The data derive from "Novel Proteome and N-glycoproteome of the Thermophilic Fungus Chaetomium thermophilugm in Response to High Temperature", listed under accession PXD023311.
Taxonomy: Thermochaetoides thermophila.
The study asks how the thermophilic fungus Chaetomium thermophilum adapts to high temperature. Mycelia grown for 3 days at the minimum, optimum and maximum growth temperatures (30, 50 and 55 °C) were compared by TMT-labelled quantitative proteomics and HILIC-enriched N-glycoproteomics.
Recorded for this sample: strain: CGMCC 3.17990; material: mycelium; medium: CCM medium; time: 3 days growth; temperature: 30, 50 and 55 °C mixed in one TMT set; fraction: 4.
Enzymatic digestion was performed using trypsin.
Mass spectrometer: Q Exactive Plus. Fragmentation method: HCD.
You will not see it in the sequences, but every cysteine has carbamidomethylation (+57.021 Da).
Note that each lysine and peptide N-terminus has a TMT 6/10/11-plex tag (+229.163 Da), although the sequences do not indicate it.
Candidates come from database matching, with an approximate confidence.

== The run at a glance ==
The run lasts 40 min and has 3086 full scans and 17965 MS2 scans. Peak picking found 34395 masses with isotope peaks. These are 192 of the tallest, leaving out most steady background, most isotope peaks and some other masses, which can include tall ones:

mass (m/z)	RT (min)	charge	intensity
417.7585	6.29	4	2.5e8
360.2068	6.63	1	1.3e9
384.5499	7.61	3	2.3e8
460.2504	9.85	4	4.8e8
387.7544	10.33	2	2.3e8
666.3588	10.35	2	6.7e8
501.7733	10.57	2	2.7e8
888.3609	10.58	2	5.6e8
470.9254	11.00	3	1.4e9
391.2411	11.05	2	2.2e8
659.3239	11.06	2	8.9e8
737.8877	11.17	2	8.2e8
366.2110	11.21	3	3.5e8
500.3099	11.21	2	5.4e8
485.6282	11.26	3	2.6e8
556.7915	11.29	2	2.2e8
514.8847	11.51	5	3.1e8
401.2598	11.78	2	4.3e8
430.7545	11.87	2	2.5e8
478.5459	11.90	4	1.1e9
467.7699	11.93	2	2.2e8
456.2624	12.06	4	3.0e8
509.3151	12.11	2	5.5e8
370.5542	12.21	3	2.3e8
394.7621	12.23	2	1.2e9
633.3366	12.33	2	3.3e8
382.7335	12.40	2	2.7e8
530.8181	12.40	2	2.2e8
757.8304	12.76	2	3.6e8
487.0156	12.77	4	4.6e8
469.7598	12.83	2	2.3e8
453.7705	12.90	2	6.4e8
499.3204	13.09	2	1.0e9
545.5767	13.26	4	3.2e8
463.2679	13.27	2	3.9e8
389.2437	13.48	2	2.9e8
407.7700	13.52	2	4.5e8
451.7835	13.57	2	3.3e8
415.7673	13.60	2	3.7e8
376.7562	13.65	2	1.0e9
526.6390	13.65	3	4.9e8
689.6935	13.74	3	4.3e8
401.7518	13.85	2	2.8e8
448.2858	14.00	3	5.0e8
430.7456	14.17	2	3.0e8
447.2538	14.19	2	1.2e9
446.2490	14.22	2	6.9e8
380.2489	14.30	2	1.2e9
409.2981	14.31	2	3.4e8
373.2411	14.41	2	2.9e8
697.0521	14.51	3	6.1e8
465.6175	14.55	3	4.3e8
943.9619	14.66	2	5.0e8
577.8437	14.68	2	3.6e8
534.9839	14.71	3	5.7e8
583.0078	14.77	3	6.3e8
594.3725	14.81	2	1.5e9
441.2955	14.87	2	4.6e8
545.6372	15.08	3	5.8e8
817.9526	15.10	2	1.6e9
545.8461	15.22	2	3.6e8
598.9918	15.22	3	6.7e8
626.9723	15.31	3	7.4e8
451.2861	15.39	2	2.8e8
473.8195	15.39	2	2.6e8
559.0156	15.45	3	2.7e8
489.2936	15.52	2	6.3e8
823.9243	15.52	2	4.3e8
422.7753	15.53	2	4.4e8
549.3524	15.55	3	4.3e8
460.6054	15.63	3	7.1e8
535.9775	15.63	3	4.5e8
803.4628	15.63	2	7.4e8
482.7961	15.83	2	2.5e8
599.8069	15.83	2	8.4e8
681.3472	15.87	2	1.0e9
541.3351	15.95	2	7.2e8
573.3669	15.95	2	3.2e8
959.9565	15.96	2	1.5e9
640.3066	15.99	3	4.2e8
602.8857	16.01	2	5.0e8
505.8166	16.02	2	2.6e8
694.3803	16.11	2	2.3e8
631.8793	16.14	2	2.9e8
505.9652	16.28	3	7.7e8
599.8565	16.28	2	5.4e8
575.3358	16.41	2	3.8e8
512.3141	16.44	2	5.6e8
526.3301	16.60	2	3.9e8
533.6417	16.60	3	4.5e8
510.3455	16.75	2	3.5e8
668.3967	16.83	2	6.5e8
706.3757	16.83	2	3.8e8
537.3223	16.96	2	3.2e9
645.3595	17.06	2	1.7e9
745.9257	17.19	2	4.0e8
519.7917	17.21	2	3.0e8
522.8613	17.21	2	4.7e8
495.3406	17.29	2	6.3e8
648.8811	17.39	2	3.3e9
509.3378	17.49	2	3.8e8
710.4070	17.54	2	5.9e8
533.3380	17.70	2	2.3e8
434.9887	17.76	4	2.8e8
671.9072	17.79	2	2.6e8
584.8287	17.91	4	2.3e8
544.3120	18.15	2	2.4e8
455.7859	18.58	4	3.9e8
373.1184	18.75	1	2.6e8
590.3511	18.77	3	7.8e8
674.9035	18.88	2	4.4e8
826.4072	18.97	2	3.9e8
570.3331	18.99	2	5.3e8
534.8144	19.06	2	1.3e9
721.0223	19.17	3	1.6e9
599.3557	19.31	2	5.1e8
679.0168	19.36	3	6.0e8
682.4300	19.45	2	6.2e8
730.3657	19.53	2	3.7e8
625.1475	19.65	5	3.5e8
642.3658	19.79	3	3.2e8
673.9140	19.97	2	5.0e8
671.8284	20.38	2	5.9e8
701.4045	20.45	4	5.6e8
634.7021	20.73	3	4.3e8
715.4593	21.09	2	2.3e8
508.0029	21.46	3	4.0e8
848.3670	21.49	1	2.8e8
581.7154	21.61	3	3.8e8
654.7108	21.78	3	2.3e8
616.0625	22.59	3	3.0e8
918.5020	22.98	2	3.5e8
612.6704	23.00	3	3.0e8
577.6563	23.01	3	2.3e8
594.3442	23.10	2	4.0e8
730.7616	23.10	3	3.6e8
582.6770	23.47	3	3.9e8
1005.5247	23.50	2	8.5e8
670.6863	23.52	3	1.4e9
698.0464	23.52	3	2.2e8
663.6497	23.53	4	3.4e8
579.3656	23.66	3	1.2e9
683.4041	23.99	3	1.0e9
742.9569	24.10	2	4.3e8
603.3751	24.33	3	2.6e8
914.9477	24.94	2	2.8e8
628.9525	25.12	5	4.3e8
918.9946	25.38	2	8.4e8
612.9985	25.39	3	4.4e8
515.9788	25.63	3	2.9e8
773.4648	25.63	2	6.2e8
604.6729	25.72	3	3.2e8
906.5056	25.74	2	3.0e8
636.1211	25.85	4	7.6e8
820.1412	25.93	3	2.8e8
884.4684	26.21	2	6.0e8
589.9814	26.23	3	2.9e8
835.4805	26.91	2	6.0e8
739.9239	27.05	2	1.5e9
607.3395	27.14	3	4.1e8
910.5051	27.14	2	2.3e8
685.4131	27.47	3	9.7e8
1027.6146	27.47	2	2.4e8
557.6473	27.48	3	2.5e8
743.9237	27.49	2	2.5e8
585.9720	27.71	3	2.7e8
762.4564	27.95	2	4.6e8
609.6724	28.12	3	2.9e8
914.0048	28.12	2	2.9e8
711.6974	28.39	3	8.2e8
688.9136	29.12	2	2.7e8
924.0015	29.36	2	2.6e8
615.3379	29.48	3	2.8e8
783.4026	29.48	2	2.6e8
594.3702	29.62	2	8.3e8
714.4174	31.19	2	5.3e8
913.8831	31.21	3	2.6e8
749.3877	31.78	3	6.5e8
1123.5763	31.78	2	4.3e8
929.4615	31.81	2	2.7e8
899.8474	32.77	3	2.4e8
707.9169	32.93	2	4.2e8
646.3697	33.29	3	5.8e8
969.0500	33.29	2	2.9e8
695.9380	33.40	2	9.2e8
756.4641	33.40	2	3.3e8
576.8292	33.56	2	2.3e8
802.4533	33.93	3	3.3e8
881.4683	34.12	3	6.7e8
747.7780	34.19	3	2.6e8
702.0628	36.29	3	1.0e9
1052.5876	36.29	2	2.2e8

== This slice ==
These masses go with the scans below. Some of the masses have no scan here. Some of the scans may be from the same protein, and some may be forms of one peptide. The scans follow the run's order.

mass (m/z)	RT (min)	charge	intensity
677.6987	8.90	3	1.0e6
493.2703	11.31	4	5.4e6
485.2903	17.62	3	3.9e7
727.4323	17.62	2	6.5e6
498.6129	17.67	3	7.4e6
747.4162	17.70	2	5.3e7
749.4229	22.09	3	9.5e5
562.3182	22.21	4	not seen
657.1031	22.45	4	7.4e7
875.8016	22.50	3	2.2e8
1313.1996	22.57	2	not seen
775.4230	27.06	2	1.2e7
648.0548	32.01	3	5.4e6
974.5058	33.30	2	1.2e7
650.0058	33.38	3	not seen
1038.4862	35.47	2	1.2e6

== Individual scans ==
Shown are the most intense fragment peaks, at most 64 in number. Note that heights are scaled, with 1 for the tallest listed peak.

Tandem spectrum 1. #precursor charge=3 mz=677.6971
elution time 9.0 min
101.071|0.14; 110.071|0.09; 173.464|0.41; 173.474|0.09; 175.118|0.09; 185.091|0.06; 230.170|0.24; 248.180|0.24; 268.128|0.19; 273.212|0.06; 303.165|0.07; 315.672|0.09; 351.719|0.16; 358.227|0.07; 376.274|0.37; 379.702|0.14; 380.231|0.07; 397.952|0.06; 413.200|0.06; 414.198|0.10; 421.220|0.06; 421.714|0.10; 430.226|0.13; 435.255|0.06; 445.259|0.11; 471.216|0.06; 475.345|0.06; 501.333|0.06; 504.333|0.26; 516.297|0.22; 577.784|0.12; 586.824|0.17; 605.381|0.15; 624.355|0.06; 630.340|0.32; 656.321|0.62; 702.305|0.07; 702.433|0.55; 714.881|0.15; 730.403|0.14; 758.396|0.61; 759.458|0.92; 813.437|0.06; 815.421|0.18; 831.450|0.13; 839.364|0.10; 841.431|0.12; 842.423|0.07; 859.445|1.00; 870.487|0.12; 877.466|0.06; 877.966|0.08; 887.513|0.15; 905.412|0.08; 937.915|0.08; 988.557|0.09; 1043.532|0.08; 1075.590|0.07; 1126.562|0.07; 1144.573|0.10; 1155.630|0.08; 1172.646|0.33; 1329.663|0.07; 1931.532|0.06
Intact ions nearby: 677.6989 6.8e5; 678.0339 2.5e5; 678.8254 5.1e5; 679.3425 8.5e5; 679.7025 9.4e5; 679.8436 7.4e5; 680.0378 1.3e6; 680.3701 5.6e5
Shortlist:
- QSANQTPSTQGPTQK [high]
Assigned peaks: 101.07 -> imm. Q | 185.09 -> internal PS | 230.17 -> tag ion | 351.72 -> y(4)++ | 358.23 -> b(1)+ | 376.27 -> y(1)+ | 380.23 -> y(5)++ | 414.20 -> internal QTPS | 435.26 -> y(6)-H2O++ | 445.26 -> b(2)+ | 471.22 -> internal PSTQG | 504.33 -> y(2)+ | 516.30 -> b(3)+ | 586.82 -> y(9)++ | 605.38 -> y(3)+ | 630.34 -> b(4)+ | 702.43 -> y(4)+ | 730.40 -> a(5)+ | 758.40 -> b(5)+ | 759.46 -> y(5)+ | 831.45 -> a(6)+ | 841.43 -> b(6)-H2O+ | 842.42 -> b(6)-NH3+ | 859.45 -> b(6)+ | 870.49 -> y(6)-NH3+ | 887.51 -> y(6)+ | 988.56 -> y(7)+ | 1043.53 -> b(8)+ | 1075.59 -> y(8)+ | 1126.56 -> b(9)-H2O+ | 1144.57 -> b(9)+ | 1172.65 -> y(9)+ | 1329.66 -> b(11)+

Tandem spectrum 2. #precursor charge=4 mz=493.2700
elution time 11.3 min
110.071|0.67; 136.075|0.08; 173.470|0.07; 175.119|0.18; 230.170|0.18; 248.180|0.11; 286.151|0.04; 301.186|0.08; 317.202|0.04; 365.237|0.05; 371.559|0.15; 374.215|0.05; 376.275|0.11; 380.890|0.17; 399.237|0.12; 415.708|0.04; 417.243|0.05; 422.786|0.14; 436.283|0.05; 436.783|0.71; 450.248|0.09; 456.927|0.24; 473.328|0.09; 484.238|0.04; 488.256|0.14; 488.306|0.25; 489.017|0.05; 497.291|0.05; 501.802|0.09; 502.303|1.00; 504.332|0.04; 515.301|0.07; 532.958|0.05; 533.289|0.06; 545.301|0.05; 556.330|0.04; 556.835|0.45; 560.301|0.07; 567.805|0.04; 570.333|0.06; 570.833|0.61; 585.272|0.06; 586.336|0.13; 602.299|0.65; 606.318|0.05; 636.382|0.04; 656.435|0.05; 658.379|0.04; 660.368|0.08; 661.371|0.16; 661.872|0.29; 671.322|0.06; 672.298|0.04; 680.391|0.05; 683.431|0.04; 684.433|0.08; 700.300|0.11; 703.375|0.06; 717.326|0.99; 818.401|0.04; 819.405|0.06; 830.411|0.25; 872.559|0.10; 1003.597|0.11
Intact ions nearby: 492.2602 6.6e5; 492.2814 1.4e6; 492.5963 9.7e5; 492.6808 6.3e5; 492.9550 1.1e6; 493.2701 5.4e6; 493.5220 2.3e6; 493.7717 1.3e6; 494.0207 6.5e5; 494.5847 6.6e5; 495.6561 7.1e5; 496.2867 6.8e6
Shortlist:
- KVGEMHIN(+0.98)NNAQR [high]
Assigned peaks: 110.07 -> imm. H | 175.12 -> y(1)+ | 230.17 -> tag ion | 286.15 -> y(2)-NH3+ | 374.22 -> y(3)+ | 380.89 -> b(6)+++ | 415.71 -> y(7)++ | 436.78 -> b(4)++ | 456.93 -> b(8)+++ | 484.24 -> y(8)++ | 488.26 -> y(4)+ | 489.02 -> precursor-NH3++++ | 502.30 -> b(5)++ | 532.96 -> b(10)+++ | 533.29 -> b(10)+++ M+1 | 570.83 -> b(6)++ | 585.27 -> y(5)-NH3+ | 602.30 -> y(5)+ | 700.30 -> y(6)-NH3+ | 717.33 -> y(6)+ | 830.41 -> y(7)+ | 872.56 -> b(4)+ | 1003.60 -> b(5)+

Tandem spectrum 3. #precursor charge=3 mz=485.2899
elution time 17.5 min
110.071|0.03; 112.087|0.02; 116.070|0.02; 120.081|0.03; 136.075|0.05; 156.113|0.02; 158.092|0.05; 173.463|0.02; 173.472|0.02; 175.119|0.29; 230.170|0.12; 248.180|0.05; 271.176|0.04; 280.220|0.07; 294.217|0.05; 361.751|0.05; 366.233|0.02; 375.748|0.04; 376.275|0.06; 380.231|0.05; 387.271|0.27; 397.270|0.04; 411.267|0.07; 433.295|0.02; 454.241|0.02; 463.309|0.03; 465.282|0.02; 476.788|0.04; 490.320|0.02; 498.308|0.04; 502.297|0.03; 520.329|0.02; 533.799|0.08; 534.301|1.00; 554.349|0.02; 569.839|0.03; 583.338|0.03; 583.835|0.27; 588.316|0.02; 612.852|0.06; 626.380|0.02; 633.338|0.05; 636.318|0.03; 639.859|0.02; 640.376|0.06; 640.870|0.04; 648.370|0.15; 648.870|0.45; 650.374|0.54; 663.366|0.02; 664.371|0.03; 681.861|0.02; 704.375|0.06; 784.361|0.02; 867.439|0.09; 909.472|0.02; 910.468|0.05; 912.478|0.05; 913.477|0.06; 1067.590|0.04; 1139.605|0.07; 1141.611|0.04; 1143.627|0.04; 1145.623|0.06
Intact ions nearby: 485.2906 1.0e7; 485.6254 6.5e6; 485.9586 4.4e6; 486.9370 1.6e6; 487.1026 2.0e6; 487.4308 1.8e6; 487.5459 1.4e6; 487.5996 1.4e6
Shortlist:
- KYAMDVIR [high]
Assigned peaks: 112.09 -> imm. R-NH3 | 136.08 -> imm. Y | 158.09 -> y(1)-NH3+ | 175.12 -> y(1)+ | 230.17 -> tag ion | 271.18 -> y(2)-NH3+ | 294.22 -> b(1)++ | 375.75 -> b(2)++ | 387.27 -> y(3)+ | 411.27 -> b(3)++ | 476.79 -> b(4)++ | 502.30 -> y(4)+ | 534.30 -> b(5)++ | 583.84 -> b(6)++ | 633.34 -> y(5)+ | 640.38 -> b(7)++ | 704.38 -> y(6)+ | 867.44 -> y(7)+ | 1067.59 -> b(5)+

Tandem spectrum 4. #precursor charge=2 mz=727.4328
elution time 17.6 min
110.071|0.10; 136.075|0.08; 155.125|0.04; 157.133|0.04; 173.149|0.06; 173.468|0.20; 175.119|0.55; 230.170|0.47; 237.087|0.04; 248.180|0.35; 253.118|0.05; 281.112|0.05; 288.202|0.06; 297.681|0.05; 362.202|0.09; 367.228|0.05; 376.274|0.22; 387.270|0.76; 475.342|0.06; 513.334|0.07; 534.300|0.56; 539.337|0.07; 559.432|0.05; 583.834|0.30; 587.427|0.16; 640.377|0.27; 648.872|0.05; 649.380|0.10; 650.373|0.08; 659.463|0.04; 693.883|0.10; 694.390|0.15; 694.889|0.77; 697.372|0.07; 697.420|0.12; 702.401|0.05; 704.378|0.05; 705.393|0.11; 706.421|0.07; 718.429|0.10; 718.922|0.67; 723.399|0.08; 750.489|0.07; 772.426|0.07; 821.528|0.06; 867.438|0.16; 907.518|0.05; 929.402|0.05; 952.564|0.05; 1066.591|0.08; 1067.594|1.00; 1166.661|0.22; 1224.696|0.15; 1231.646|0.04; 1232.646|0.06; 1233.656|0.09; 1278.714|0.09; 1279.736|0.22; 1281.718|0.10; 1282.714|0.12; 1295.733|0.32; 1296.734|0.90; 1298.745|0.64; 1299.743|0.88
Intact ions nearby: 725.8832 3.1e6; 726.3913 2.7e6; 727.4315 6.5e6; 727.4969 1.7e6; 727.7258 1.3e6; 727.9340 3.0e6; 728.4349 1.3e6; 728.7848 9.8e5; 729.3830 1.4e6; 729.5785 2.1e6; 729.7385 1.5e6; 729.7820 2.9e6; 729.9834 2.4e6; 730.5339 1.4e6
The same neutral mass as scan 3, in a different charge state and at about the same time. Recurring here: scan 3's b(5)+, b(5)++, b(6)++, b(7)++, y(1)+, y(3)+, y(6)+ and y(7)+.
Shortlist:
- KYAMDVIR [high]
Assigned peaks: 136.08 -> imm. Y | 175.12 -> y(1)+ | 230.17 -> tag ion | 288.20 -> y(2)+ | 387.27 -> y(3)+ | 534.30 -> b(5)++ | 559.43 -> a(1)+ | 583.83 -> b(6)++ | 587.43 -> b(1)+ | 640.38 -> b(7)++ | 704.38 -> y(6)+ | 718.43 -> precursor-H2O++ | 718.92 -> precursor-NH3++ | 750.49 -> b(2)+ | 821.53 -> b(3)+ | 867.44 -> y(7)+ | 952.56 -> b(4)+ | 1067.59 -> b(5)+ | 1166.66 -> b(6)+ | 1279.74 -> b(7)+

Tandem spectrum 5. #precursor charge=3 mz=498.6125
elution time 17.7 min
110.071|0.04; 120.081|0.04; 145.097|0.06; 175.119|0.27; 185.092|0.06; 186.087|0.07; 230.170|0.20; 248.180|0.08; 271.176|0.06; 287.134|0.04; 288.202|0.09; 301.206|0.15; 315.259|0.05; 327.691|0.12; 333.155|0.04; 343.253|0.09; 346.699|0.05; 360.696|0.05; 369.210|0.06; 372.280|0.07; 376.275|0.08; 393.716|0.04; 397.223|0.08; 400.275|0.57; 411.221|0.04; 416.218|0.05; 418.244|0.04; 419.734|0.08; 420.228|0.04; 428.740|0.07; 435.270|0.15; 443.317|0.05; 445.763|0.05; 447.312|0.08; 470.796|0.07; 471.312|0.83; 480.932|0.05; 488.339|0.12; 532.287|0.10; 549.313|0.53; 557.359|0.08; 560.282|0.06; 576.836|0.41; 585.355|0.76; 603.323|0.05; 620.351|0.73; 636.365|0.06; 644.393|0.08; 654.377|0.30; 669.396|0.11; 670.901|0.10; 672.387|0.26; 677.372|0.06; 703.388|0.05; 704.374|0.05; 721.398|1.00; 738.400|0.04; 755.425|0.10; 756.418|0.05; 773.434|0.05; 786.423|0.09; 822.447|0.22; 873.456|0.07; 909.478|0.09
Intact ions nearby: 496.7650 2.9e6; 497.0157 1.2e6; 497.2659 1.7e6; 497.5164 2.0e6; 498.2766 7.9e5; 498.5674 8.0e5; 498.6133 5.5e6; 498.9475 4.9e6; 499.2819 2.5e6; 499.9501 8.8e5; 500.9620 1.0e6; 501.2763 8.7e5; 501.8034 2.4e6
Shortlist:
- AVANSTTANFIR [high]
Assigned peaks: 120.08 -> imm. F | 175.12 -> y(1)+ | 186.09 -> internal AN | 230.17 -> tag ion | 271.18 -> y(2)-NH3+ | 287.13 -> internal TAN | 288.20 -> y(2)+ | 301.21 -> b(1)+ | 333.16 -> internal ANF | 372.28 -> a(2)+ | 400.28 -> b(2)+ | 418.24 -> y(3)-NH3+ | 435.27 -> y(3)+ | 443.32 -> a(3)+ | 471.31 -> b(3)+ | 532.29 -> y(4)-NH3+ | 549.31 -> y(4)+ | 557.36 -> a(4)+ | 585.36 -> b(4)+ | 603.32 -> y(5)-NH3+ | 620.35 -> y(5)+ | 644.39 -> a(5)+ | 654.38 -> b(5)-H2O+ | 672.39 -> b(5)+ | 703.39 -> y(6)-H2O+ | 704.37 -> y(6)-NH3+ | 721.40 -> y(6)+ | 755.43 -> b(6)-H2O+ | 773.43 -> b(6)+ | 822.45 -> y(7)+ | 909.48 -> y(8)+

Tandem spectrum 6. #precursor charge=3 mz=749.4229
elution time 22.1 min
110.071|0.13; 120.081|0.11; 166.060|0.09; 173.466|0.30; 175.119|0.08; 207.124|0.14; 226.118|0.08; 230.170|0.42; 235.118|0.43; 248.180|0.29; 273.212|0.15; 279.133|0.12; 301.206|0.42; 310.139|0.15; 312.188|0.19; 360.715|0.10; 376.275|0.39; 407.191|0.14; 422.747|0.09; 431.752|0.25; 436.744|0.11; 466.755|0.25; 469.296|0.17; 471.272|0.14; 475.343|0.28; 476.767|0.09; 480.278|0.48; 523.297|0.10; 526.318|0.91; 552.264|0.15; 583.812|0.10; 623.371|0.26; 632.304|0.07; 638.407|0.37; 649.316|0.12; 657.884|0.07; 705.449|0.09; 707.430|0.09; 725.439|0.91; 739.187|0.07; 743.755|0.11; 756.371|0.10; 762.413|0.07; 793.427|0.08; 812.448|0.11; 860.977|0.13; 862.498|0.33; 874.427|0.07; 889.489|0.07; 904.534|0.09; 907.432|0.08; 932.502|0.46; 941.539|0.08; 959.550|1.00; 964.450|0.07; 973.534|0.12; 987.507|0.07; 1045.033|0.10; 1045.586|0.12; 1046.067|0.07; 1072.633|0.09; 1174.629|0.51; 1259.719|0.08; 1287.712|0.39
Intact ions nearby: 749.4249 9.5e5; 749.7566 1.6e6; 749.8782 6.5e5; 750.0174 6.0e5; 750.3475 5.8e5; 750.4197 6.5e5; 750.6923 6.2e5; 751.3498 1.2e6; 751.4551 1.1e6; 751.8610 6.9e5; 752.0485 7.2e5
Shortlist:
- APAGPPPDLELPHSYVK [high]
Assigned peaks: 110.07 -> imm. H | 207.12 -> internal PH-CO | 226.12 -> internal PAG | 230.17 -> tag ion | 235.12 -> internal PH | 273.21 -> a(1)+ | 301.21 -> b(1)+ | 310.14 -> internal PPD | 376.28 -> y(1)+ | 407.19 -> internal PPPD | 422.75 -> y(5)-H2O++ | 431.75 -> y(5)++ | 469.30 -> b(3)+ | 471.27 -> y(6)-H2O++ | 475.34 -> y(2)+ | 480.28 -> y(6)++ | 526.32 -> b(4)+ | 552.26 -> internal PPDLE | 623.37 -> b(5)+ | 638.41 -> y(3)+ | 649.32 -> internal PPPDLE | 657.88 -> y(9)++ | 707.43 -> y(4)-H2O+ | 725.44 -> y(4)+ | 812.45 -> y(12)++ | 860.98 -> y(13)++ | 862.50 -> y(5)+ | 889.49 -> y(14)++ | 932.50 -> b(8)+ | 941.54 -> y(6)-H2O+ | 959.55 -> y(6)+ | 973.53 -> y(16)++ | 1045.59 -> b(9)+ | 1072.63 -> y(7)+ | 1174.63 -> b(10)+ | 1259.72 -> a(11)+ | 1287.71 -> b(11)+

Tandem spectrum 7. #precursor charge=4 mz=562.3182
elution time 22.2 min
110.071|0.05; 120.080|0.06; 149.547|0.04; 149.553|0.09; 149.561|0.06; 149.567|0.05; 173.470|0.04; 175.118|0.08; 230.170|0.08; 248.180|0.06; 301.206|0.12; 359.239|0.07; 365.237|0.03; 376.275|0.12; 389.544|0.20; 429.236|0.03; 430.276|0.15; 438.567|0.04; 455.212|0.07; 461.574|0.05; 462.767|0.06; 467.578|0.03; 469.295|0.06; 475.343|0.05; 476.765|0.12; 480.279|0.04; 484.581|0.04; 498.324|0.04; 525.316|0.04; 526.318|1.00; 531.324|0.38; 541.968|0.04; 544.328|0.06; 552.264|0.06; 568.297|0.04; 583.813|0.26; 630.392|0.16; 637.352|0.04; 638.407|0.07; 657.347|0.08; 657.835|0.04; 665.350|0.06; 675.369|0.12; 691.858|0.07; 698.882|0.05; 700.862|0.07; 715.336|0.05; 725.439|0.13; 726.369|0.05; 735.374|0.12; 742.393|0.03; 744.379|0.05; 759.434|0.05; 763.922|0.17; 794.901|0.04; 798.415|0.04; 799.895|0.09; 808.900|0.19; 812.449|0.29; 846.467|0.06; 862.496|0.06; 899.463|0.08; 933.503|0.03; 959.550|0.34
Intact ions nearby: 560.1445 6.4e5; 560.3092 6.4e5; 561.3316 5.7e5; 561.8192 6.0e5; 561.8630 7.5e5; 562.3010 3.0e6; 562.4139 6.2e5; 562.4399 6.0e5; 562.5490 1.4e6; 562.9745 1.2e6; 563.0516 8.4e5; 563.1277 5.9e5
Same neutral mass as scan 6, in a different charge state and at about the same time. Shared peaks include that scan's y(1)+, y(2)+, y(3)+, y(4)+, y(5)+, y(6)+, y(6)++ and y(12)++.
Shortlist:
- APAGPPPDLELPHSYVK [high]
Assigned peaks: 110.07 -> imm. H | 230.17 -> tag ion | 301.21 -> b(1)+ | 376.28 -> y(1)+ | 455.21 -> internal PDLE | 469.30 -> b(3)+ | 475.34 -> y(2)+ | 480.28 -> y(6)++ | 498.32 -> a(4)+ | 526.32 -> b(4)+ | 541.97 -> y(12)+++ | 552.26 -> internal PPDLE | 568.30 -> internal PDLEL | 638.41 -> y(3)+ | 665.35 -> internal PPDLEL | 725.44 -> y(4)+ | 763.92 -> y(11)++ | 812.45 -> y(12)++ | 862.50 -> y(5)+ | 959.55 -> y(6)+

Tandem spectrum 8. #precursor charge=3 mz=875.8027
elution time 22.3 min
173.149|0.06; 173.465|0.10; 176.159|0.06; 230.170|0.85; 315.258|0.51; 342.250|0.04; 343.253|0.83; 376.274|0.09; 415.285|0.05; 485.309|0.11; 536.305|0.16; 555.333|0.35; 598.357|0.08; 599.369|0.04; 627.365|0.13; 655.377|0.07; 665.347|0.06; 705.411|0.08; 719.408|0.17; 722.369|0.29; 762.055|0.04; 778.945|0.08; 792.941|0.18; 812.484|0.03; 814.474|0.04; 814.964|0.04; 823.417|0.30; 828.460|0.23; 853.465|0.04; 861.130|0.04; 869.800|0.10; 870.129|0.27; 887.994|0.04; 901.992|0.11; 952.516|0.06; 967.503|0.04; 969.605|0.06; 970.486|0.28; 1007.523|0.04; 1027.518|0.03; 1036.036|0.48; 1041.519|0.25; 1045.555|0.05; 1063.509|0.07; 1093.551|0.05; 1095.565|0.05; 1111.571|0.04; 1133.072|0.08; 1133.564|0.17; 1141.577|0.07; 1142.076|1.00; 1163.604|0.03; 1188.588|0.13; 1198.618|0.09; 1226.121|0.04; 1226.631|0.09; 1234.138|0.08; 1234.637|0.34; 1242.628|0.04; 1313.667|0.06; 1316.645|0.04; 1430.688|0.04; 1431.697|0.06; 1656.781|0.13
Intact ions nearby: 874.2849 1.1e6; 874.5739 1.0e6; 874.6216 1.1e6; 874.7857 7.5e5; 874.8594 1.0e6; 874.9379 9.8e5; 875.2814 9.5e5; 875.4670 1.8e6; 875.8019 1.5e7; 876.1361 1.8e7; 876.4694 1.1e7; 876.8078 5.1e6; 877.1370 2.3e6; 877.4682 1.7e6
Shortlist:
- IPDGKPENQFAFTGECK [high]
Assigned peaks: 230.17 -> tag ion | 315.26 -> a(1)+ | 343.25 -> b(1)+ | 376.27 -> y(1)+ | 415.29 -> internal GK | 485.31 -> b(5)++ | 536.31 -> y(2)+ | 555.33 -> b(3)+ | 598.36 -> b(7)++ | 627.37 -> internal PDGK | 655.38 -> b(8)++ | 665.35 -> y(3)+ | 719.41 -> b(9)++ | 722.37 -> y(4)+ | 792.94 -> b(10)++ | 823.42 -> y(5)+ | 828.46 -> b(11)++ | 853.47 -> internal PDGKPE | 869.80 -> precursor-H2O+++ | 870.13 -> precursor-NH3+++ | 901.99 -> b(12)++ | 952.52 -> b(13)++ | 969.61 -> b(5)+ | 970.49 -> y(6)+ | 1007.52 -> y(13)++ | 1027.52 -> y(14)-NH3++ | 1036.04 -> y(14)++ | 1041.52 -> y(7)+ | 1045.56 -> b(15)++ | 1093.55 -> y(15)++ | 1133.07 -> y(16)-H2O++ | 1133.56 -> y(16)-NH3++ | 1142.08 -> y(16)++ | 1188.59 -> y(8)+ | 1316.65 -> y(9)+ | 1430.69 -> y(10)+ | 1431.70 -> y(10)+ M+1 | 1656.78 -> y(12)+

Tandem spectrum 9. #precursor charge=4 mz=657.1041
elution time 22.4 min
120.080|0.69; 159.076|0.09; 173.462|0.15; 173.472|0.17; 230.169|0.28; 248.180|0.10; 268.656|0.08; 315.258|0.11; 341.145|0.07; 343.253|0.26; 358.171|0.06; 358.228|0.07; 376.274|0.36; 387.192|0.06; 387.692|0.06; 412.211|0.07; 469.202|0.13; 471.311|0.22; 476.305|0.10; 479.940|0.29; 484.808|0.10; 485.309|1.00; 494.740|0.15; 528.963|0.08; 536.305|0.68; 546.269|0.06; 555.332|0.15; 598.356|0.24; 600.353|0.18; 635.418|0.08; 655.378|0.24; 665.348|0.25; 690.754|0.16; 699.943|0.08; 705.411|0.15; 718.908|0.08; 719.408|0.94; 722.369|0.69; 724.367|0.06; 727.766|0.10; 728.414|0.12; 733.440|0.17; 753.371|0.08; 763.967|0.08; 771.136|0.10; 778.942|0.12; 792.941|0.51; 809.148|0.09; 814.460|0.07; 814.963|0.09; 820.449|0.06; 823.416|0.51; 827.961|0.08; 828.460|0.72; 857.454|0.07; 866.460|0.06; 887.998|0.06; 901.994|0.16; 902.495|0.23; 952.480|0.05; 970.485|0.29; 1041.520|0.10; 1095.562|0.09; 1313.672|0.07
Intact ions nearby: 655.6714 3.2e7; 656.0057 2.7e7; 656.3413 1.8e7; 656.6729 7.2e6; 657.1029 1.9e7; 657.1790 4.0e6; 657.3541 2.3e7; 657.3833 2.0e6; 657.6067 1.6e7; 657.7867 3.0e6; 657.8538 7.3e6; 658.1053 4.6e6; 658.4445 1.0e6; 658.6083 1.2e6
The same neutral mass as scan 8, at another charge and at about the same time. Shared peaks include scan 8's b(12)++, y(1)+, y(2)+, y(3)+, y(4)+, y(5)+, y(6)+ and y(7)+.
Shortlist:
- IPDGKPENQFAFTGECK [high]
Assigned peaks: 120.08 -> imm. F | 159.08 -> internal TG | 230.17 -> tag ion | 268.66 -> y(2)++ | 315.26 -> a(1)+ | 341.15 -> internal PEN | 343.25 -> b(1)+ | 376.27 -> y(1)+ | 412.21 -> y(5)++ | 469.20 -> internal PENQ | 476.31 -> b(5)-H2O++ | 485.31 -> b(5)++ | 536.31 -> y(2)+ | 555.33 -> b(3)+ | 598.36 -> b(7)++ | 655.38 -> b(8)++ | 665.35 -> y(3)+ | 719.41 -> b(9)++ | 722.37 -> y(4)+ | 792.94 -> b(10)++ | 823.42 -> y(5)+ | 828.46 -> b(11)++ | 901.99 -> b(12)++ | 902.50 -> b(12)++ M+1 | 952.48 -> y(6)-H2O+ | 970.49 -> y(6)+ | 1041.52 -> y(7)+

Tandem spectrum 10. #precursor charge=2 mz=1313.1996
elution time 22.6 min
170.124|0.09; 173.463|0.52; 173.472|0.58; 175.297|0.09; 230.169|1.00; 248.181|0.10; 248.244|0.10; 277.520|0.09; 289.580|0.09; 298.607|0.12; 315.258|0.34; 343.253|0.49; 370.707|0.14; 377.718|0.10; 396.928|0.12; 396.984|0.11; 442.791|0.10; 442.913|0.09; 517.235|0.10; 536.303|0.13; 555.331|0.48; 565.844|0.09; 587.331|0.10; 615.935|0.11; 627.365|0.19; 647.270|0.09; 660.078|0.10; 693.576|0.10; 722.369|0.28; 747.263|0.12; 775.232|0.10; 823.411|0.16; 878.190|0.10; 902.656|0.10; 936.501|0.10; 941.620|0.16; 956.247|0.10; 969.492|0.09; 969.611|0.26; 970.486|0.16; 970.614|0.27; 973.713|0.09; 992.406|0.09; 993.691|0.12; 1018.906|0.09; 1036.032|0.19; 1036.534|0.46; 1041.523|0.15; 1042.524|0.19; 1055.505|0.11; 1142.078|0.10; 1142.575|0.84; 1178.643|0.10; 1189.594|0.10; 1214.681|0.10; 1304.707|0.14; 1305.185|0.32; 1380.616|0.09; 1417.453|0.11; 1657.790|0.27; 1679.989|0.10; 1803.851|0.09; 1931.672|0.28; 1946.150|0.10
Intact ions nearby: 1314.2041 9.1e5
The same neutral mass as scan 8, in a different charge state and at about the same time. The peaks in common include scan 8's b(5)+, y(2)+, y(4)+, y(5)+, y(6)+, y(7)+, y(14)++ and y(16)++.
Shortlist:
- IPDGKPENQFAFTGECK [high]
Assigned peaks: 230.17 -> tag ion | 315.26 -> a(1)+ | 343.25 -> b(1)+ | 536.30 -> y(2)+ | 555.33 -> b(3)+ | 627.37 -> internal PDGK | 722.37 -> y(4)+ | 823.41 -> y(5)+ | 941.62 -> a(5)+ | 969.61 -> b(5)+ | 970.49 -> y(6)+ | 970.61 -> b(5)+ M+1 | 1036.03 -> y(14)++ | 1036.53 -> b(15)-H2O++ | 1041.52 -> y(7)+ | 1042.52 -> y(7)+ M+1 | 1142.08 -> y(16)++

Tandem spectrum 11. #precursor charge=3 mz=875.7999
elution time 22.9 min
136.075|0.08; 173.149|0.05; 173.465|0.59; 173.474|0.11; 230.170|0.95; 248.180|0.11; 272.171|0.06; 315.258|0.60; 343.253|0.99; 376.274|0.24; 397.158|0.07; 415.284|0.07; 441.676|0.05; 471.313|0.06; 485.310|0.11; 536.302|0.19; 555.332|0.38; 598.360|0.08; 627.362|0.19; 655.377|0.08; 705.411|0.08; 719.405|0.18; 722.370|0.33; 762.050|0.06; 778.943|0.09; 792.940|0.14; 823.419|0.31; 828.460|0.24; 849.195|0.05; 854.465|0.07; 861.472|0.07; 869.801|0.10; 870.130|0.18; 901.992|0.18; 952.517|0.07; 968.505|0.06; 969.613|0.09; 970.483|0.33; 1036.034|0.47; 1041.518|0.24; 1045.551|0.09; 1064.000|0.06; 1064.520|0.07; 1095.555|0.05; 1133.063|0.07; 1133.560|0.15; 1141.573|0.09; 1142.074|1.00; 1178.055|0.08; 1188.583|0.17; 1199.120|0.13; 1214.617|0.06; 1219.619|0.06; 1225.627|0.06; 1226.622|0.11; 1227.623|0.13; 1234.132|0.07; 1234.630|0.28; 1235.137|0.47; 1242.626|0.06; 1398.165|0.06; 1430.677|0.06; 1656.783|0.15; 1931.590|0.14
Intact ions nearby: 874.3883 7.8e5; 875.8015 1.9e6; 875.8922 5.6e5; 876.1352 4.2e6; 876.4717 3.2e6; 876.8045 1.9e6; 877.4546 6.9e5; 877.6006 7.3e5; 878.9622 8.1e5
Same neutral mass as scan 10, in a different charge state and at about the same time. Shared peaks include scan 10's b(5)+, y(2)+, y(4)+, y(5)+, y(6)+, y(7)+, y(14)++ and y(16)++.
Shortlist:
- IPDGKPENQFAFTGECK [high]
Assigned peaks: 230.17 -> tag ion | 315.26 -> a(1)+ | 343.25 -> b(1)+ | 376.27 -> y(1)+ | 415.28 -> internal GK | 485.31 -> b(5)++ | 536.30 -> y(2)+ | 555.33 -> b(3)+ | 598.36 -> b(7)++ | 627.36 -> internal PDGK | 655.38 -> b(8)++ | 719.41 -> b(9)++ | 722.37 -> y(4)+ | 792.94 -> b(10)++ | 823.42 -> y(5)+ | 828.46 -> b(11)++ | 869.80 -> precursor-H2O+++ | 870.13 -> precursor-NH3+++ | 901.99 -> b(12)++ | 952.52 -> b(13)++ | 969.61 -> b(5)+ | 970.48 -> y(6)+ | 1036.03 -> y(14)++ | 1041.52 -> y(7)+ | 1045.55 -> b(15)++ | 1133.06 -> y(16)-H2O++ | 1133.56 -> y(16)-NH3++ | 1142.07 -> y(16)++ | 1188.58 -> y(8)+ | 1430.68 -> y(10)+ | 1656.78 -> y(12)+

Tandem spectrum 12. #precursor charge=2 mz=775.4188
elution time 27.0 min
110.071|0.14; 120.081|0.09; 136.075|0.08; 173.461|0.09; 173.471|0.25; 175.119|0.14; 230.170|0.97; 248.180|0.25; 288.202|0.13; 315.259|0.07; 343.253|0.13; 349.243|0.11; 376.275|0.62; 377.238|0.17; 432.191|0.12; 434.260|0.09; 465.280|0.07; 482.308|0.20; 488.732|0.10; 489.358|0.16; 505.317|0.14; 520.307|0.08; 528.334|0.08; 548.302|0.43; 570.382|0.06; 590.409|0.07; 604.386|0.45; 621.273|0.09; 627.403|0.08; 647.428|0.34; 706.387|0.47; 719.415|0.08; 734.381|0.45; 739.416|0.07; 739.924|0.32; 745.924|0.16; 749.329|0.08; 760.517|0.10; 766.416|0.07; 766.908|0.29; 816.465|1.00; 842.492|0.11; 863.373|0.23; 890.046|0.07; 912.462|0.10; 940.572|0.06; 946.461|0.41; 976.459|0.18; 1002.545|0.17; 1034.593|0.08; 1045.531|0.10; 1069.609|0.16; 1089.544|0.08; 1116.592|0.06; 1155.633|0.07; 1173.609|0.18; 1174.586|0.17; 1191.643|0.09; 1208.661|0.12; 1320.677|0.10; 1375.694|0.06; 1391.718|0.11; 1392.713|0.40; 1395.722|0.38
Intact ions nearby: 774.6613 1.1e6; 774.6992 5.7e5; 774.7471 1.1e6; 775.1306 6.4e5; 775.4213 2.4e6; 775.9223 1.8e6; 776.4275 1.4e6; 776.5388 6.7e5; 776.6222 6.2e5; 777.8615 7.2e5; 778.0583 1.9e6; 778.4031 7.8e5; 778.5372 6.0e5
Shortlist:
- FGNWPDVEK [fairly high]
Assigned peaks: 120.08 -> imm. F | 230.17 -> tag ion | 349.24 -> a(1)+ | 376.28 -> y(1)+ | 377.24 -> b(1)+ | 434.26 -> b(2)+ | 505.32 -> y(2)+ | 520.31 -> a(3)+ | 548.30 -> b(3)+ | 604.39 -> y(3)+ | 706.39 -> a(4)+ | 719.42 -> y(4)+ | 734.38 -> b(4)+ | 766.42 -> precursor-H2O++ | 766.91 -> precursor-NH3++ | 816.47 -> y(5)+ | 946.46 -> b(6)+ | 1002.55 -> y(6)+ | 1045.53 -> b(7)+ | 1116.59 -> y(7)+ | 1173.61 -> y(8)+
Apparently also in the isolation window: IINLEGAEPPLR (2+, m/z 775.96): 175.12 -> y(1)+ | 288.20 -> y(2)+ | 482.31 -> y(4)+ | 570.38 -> b(3)+ | 940.57 -> b(7)+ | 1069.61 -> b(8)+ | 1208.66 -> y(11)+

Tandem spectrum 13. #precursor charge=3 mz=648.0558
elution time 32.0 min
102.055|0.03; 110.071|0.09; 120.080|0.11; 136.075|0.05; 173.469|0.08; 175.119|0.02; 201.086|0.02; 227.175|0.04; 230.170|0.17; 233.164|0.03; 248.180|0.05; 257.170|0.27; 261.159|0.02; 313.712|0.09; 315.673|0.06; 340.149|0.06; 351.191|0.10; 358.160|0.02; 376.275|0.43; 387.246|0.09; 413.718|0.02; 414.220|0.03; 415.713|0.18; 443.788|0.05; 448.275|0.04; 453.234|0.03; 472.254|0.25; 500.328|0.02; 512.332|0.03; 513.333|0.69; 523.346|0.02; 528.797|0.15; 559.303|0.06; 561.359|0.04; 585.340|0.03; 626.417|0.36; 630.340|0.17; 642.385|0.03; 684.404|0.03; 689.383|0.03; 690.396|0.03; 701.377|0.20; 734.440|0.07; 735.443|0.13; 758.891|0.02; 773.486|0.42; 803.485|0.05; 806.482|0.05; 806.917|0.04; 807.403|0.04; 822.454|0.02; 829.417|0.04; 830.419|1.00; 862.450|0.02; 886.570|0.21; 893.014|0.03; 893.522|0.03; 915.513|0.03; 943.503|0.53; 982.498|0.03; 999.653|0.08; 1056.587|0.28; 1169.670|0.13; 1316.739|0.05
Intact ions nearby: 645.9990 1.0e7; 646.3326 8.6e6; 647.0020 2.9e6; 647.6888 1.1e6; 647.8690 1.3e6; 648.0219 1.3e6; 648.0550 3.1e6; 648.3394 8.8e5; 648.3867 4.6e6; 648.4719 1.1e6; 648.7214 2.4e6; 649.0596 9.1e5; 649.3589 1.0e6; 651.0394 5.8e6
Shortlist:
- NTNAAEILLFLHK [high]
Assigned peaks: 102.06 -> imm. E | 110.07 -> imm. H | 120.08 -> imm. F | 201.09 -> internal AE | 227.18 -> internal IL | 230.17 -> tag ion | 233.16 -> internal LF-CO | 257.17 -> y(2)++ | 261.16 -> internal LF | 313.71 -> y(3)++ | 376.28 -> y(1)+ | 387.25 -> y(4)++ | 443.79 -> y(5)++ | 500.33 -> y(6)++ | 513.33 -> y(2)+ | 559.30 -> b(3)+ | 626.42 -> y(3)+ | 630.34 -> b(4)+ | 642.39 -> precursor-NH3+++ | 701.38 -> b(5)+ | 773.49 -> y(4)+ | 830.42 -> b(6)+ | 886.57 -> y(5)+ | 915.51 -> a(7)+ | 943.50 -> b(7)+ | 999.65 -> y(6)+ | 1056.59 -> b(8)+ | 1169.67 -> b(9)+ | 1316.74 -> b(10)+
Apparently also in the isolation window: AFIEDGNPPWLHGLWQHWR (4+, m/z 647.84): 175.12 -> y(1)+ | 448.28 -> b(2)+ | 561.36 -> b(3)+ | 690.40 -> b(4)+ | 862.45 -> b(6)+ | 982.50 -> y(7)+

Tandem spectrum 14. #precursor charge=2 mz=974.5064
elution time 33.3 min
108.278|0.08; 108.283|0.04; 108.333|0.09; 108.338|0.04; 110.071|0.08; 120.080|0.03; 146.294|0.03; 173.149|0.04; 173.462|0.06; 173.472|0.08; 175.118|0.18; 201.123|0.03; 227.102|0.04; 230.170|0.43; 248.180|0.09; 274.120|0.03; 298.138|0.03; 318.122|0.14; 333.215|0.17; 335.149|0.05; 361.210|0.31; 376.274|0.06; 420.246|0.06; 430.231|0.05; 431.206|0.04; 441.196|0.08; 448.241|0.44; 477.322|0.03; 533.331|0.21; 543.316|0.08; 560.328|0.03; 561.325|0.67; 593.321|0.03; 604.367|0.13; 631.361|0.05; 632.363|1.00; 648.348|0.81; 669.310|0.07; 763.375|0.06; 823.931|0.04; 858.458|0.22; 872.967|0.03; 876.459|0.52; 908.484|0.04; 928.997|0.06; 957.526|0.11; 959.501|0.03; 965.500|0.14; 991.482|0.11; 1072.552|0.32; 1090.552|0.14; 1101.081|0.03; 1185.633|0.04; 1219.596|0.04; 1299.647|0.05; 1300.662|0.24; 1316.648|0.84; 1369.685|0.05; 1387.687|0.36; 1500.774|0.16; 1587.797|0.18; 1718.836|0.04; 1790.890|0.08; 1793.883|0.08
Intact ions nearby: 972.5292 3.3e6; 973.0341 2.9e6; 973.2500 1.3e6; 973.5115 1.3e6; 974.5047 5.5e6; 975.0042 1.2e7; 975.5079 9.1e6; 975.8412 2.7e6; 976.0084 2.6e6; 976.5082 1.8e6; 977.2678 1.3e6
Shortlist:
- MSLAPEVDLDSLICR [high]
Assigned peaks: 175.12 -> y(1)+ | 201.12 -> internal SL | 227.10 -> internal PE | 230.17 -> tag ion | 274.12 -> internal IC | 298.14 -> internal APE | 318.12 -> y(2)-NH3+ | 333.22 -> a(1)+ | 335.15 -> y(2)+ | 361.21 -> b(1)+ | 420.25 -> a(2)+ | 430.23 -> b(2)-H2O+ | 431.21 -> y(3)-NH3+ | 441.20 -> internal PEVD | 448.24 -> b(2)+ | 533.33 -> a(3)+ | 543.32 -> b(3)-H2O+ | 561.33 -> b(3)+ | 604.37 -> a(4)+ | 632.36 -> b(4)+ | 648.35 -> y(5)+ | 669.31 -> internal PEVDLD | 763.38 -> y(6)+ | 858.46 -> b(6)+ | 876.46 -> y(7)+ | 957.53 -> b(7)+ | 965.50 -> precursor-H2O++ | 991.48 -> y(8)+ | 1072.55 -> b(8)+ | 1090.55 -> y(9)+ | 1185.63 -> b(9)+ | 1219.60 -> y(10)+ | 1300.66 -> b(10)+ | 1316.65 -> y(11)+ | 1369.69 -> b(11)-H2O+ | 1387.69 -> b(11)+ | 1500.77 -> b(12)+ | 1587.80 -> y(14)+

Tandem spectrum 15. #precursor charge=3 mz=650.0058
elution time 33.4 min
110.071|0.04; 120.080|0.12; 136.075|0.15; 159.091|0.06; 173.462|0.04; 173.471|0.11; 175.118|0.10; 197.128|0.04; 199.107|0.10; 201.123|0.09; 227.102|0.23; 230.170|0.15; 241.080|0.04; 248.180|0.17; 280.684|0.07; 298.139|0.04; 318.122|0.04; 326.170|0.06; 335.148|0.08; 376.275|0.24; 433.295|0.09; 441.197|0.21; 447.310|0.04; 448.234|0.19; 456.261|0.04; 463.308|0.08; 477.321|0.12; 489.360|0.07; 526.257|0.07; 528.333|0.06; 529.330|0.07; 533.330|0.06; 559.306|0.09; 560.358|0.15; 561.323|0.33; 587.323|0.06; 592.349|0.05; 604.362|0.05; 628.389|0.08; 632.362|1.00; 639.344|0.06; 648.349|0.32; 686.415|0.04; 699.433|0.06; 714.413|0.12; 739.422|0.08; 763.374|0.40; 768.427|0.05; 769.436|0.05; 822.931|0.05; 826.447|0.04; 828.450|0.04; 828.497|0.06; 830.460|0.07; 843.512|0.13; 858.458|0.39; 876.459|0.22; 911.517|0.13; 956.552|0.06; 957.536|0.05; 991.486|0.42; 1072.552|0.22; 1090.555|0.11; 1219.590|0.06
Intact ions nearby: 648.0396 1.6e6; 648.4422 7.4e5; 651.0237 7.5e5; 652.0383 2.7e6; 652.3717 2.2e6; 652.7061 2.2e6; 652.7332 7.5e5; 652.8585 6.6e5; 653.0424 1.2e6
The same neutral mass as scan 14, at another charge and at about the same time. The peaks in common include that scan's y(1)+, y(2)+, y(5)+, y(6)+, y(7)+, y(8)+, y(9)+ and y(10)+.
Shortlist:
- MSLAPEVDLDSLICR [high]
Assigned peaks: 175.12 -> y(1)+ | 199.11 -> internal PE-CO | 201.12 -> internal SL | 227.10 -> internal PE | 230.17 -> tag ion | 298.14 -> internal APE | 318.12 -> y(2)-NH3+ | 326.17 -> internal PEV | 335.15 -> y(2)+ | 441.20 -> internal PEVD | 533.33 -> a(3)+ | 561.32 -> b(3)+ | 632.36 -> b(4)+ | 648.35 -> y(5)+ | 763.37 -> y(6)+ | 830.46 -> a(6)+ | 858.46 -> b(6)+ | 876.46 -> y(7)+ | 991.49 -> y(8)+ | 1072.55 -> b(8)+ | 1090.56 -> y(9)+ | 1219.59 -> y(10)+

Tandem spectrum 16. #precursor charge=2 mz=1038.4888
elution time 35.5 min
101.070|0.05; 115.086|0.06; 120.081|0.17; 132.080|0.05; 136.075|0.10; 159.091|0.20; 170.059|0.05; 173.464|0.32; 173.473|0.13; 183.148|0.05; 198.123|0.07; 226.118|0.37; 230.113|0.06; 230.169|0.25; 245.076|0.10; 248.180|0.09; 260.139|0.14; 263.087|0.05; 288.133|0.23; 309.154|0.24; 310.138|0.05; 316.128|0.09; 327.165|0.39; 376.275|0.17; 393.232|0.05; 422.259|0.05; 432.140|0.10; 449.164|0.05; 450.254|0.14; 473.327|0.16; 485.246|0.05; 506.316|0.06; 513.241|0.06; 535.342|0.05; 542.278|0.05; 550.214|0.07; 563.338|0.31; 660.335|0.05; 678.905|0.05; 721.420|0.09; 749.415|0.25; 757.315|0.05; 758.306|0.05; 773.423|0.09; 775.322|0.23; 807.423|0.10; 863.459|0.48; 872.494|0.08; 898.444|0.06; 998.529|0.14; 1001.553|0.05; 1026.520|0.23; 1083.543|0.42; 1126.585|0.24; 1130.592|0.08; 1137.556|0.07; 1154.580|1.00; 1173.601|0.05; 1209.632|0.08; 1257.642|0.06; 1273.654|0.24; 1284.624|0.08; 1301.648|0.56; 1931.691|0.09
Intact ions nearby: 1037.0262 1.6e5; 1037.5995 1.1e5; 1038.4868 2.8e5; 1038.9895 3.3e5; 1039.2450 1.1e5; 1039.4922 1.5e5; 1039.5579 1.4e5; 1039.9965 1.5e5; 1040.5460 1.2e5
Shortlist:
- GYLWNYGAFPQTWED [high]
Assigned peaks: 101.07 -> imm. Q | 120.08 -> imm. F | 136.08 -> imm. Y | 159.09 -> imm. W | 198.12 -> internal PQ-CO | 226.12 -> internal PQ | 230.11 -> internal QT | 230.17 -> tag ion | 245.08 -> y(2)-H2O+ | 260.14 -> internal TW-CO | 263.09 -> y(2)+ | 288.13 -> internal TW | 309.15 -> internal PQT-H2O | 316.13 -> internal WE | 327.17 -> internal PQT | 422.26 -> a(2)+ | 449.16 -> y(3)+ | 450.25 -> b(2)+ | 513.24 -> internal PQTW | 535.34 -> a(3)+ | 550.21 -> y(4)+ | 563.34 -> b(3)+ | 721.42 -> a(4)+ | 749.42 -> b(4)+ | 757.32 -> y(6)-H2O+ | 775.32 -> y(6)+ | 863.46 -> b(5)+ | 998.53 -> a(6)+ | 1026.52 -> b(6)+ | 1083.54 -> b(7)+ | 1126.59 -> a(8)+ | 1137.56 -> b(8)-NH3+ | 1154.58 -> b(8)+ | 1273.65 -> a(9)+ | 1284.62 -> b(9)-NH3+ | 1301.65 -> b(9)+

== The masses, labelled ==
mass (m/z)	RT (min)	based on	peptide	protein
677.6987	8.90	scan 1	QSANQTPSTQGPTQK	Uncharacterized protein (G0RZ59)
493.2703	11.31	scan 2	KVGEMHIN(+0.98)NNAQR	Uncharacterized protein (G0RZ59)
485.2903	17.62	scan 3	KYAMDVIR	Inorganic pyrophosphatase (G0SBP3)
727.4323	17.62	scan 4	KYAMDVIR	Inorganic pyrophosphatase (G0SBP3)
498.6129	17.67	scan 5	AVANSTTANFIR	26S proteasome regulatory subunit 6B homolog (G0S283)
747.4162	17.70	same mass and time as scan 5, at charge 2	AVANSTTANFIR	26S proteasome regulatory subunit 6B homolog (G0S283)
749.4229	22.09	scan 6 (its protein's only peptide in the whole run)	APAGPPPDLELPHSYVK	LIM-domain binding protein-domain-containing protein (G0RY08) (rests on one peptide)
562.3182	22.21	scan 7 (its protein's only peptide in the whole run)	APAGPPPDLELPHSYVK	LIM-domain binding protein-domain-containing protein (G0RY08) (rests on one peptide)
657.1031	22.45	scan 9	IPDGKPENQFAFTGECK	Inorganic pyrophosphatase (G0SBP3)
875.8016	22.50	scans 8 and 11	IPDGKPENQFAFTGECK	Inorganic pyrophosphatase (G0SBP3)
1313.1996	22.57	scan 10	IPDGKPENQFAFTGECK	Inorganic pyrophosphatase (G0SBP3)
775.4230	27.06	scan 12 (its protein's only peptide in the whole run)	FGNWPDVEK	HTH CENPB-type domain-containing protein (G0S7L7) (rests on one peptide)
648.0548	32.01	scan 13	NTNAAEILLFLHK	AP-1 complex subunit mu-1-like protein (G0SD31)
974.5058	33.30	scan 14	MSLAPEVDLDSLICR	26S proteasome regulatory subunit 6B homolog (G0S283)
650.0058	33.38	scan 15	MSLAPEVDLDSLICR	26S proteasome regulatory subunit 6B homolog (G0S283)
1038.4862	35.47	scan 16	GYLWNYGAFPQTWED	Inorganic pyrophosphatase (G0SBP3)

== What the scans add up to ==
- Scans 1 and 2: 2 peptides of Uncharacterized protein (CTHT_0001800, G0RZ59, Chaetomium thermophilum). These scans cover residues 229-243 and 409-421 of its 588 residues.
- Scans 3, 4, 8, 9, 10, 11 and 16: 3 peptides of Inorganic pyrophosphatase (CTHT_0054290, G0SBP3, Chaetomium thermophilum). These scans cover residues 187-201, 293-309 and 312-319 of its 386 residues.
- Scans 5, 14 and 15: 2 peptides of 26S proteasome regulatory subunit 6B homolog (CTHT_0016320, G0S283, Chaetomium thermophilum). These scans cover residues 217-228 and 352-366 of its 420 residues.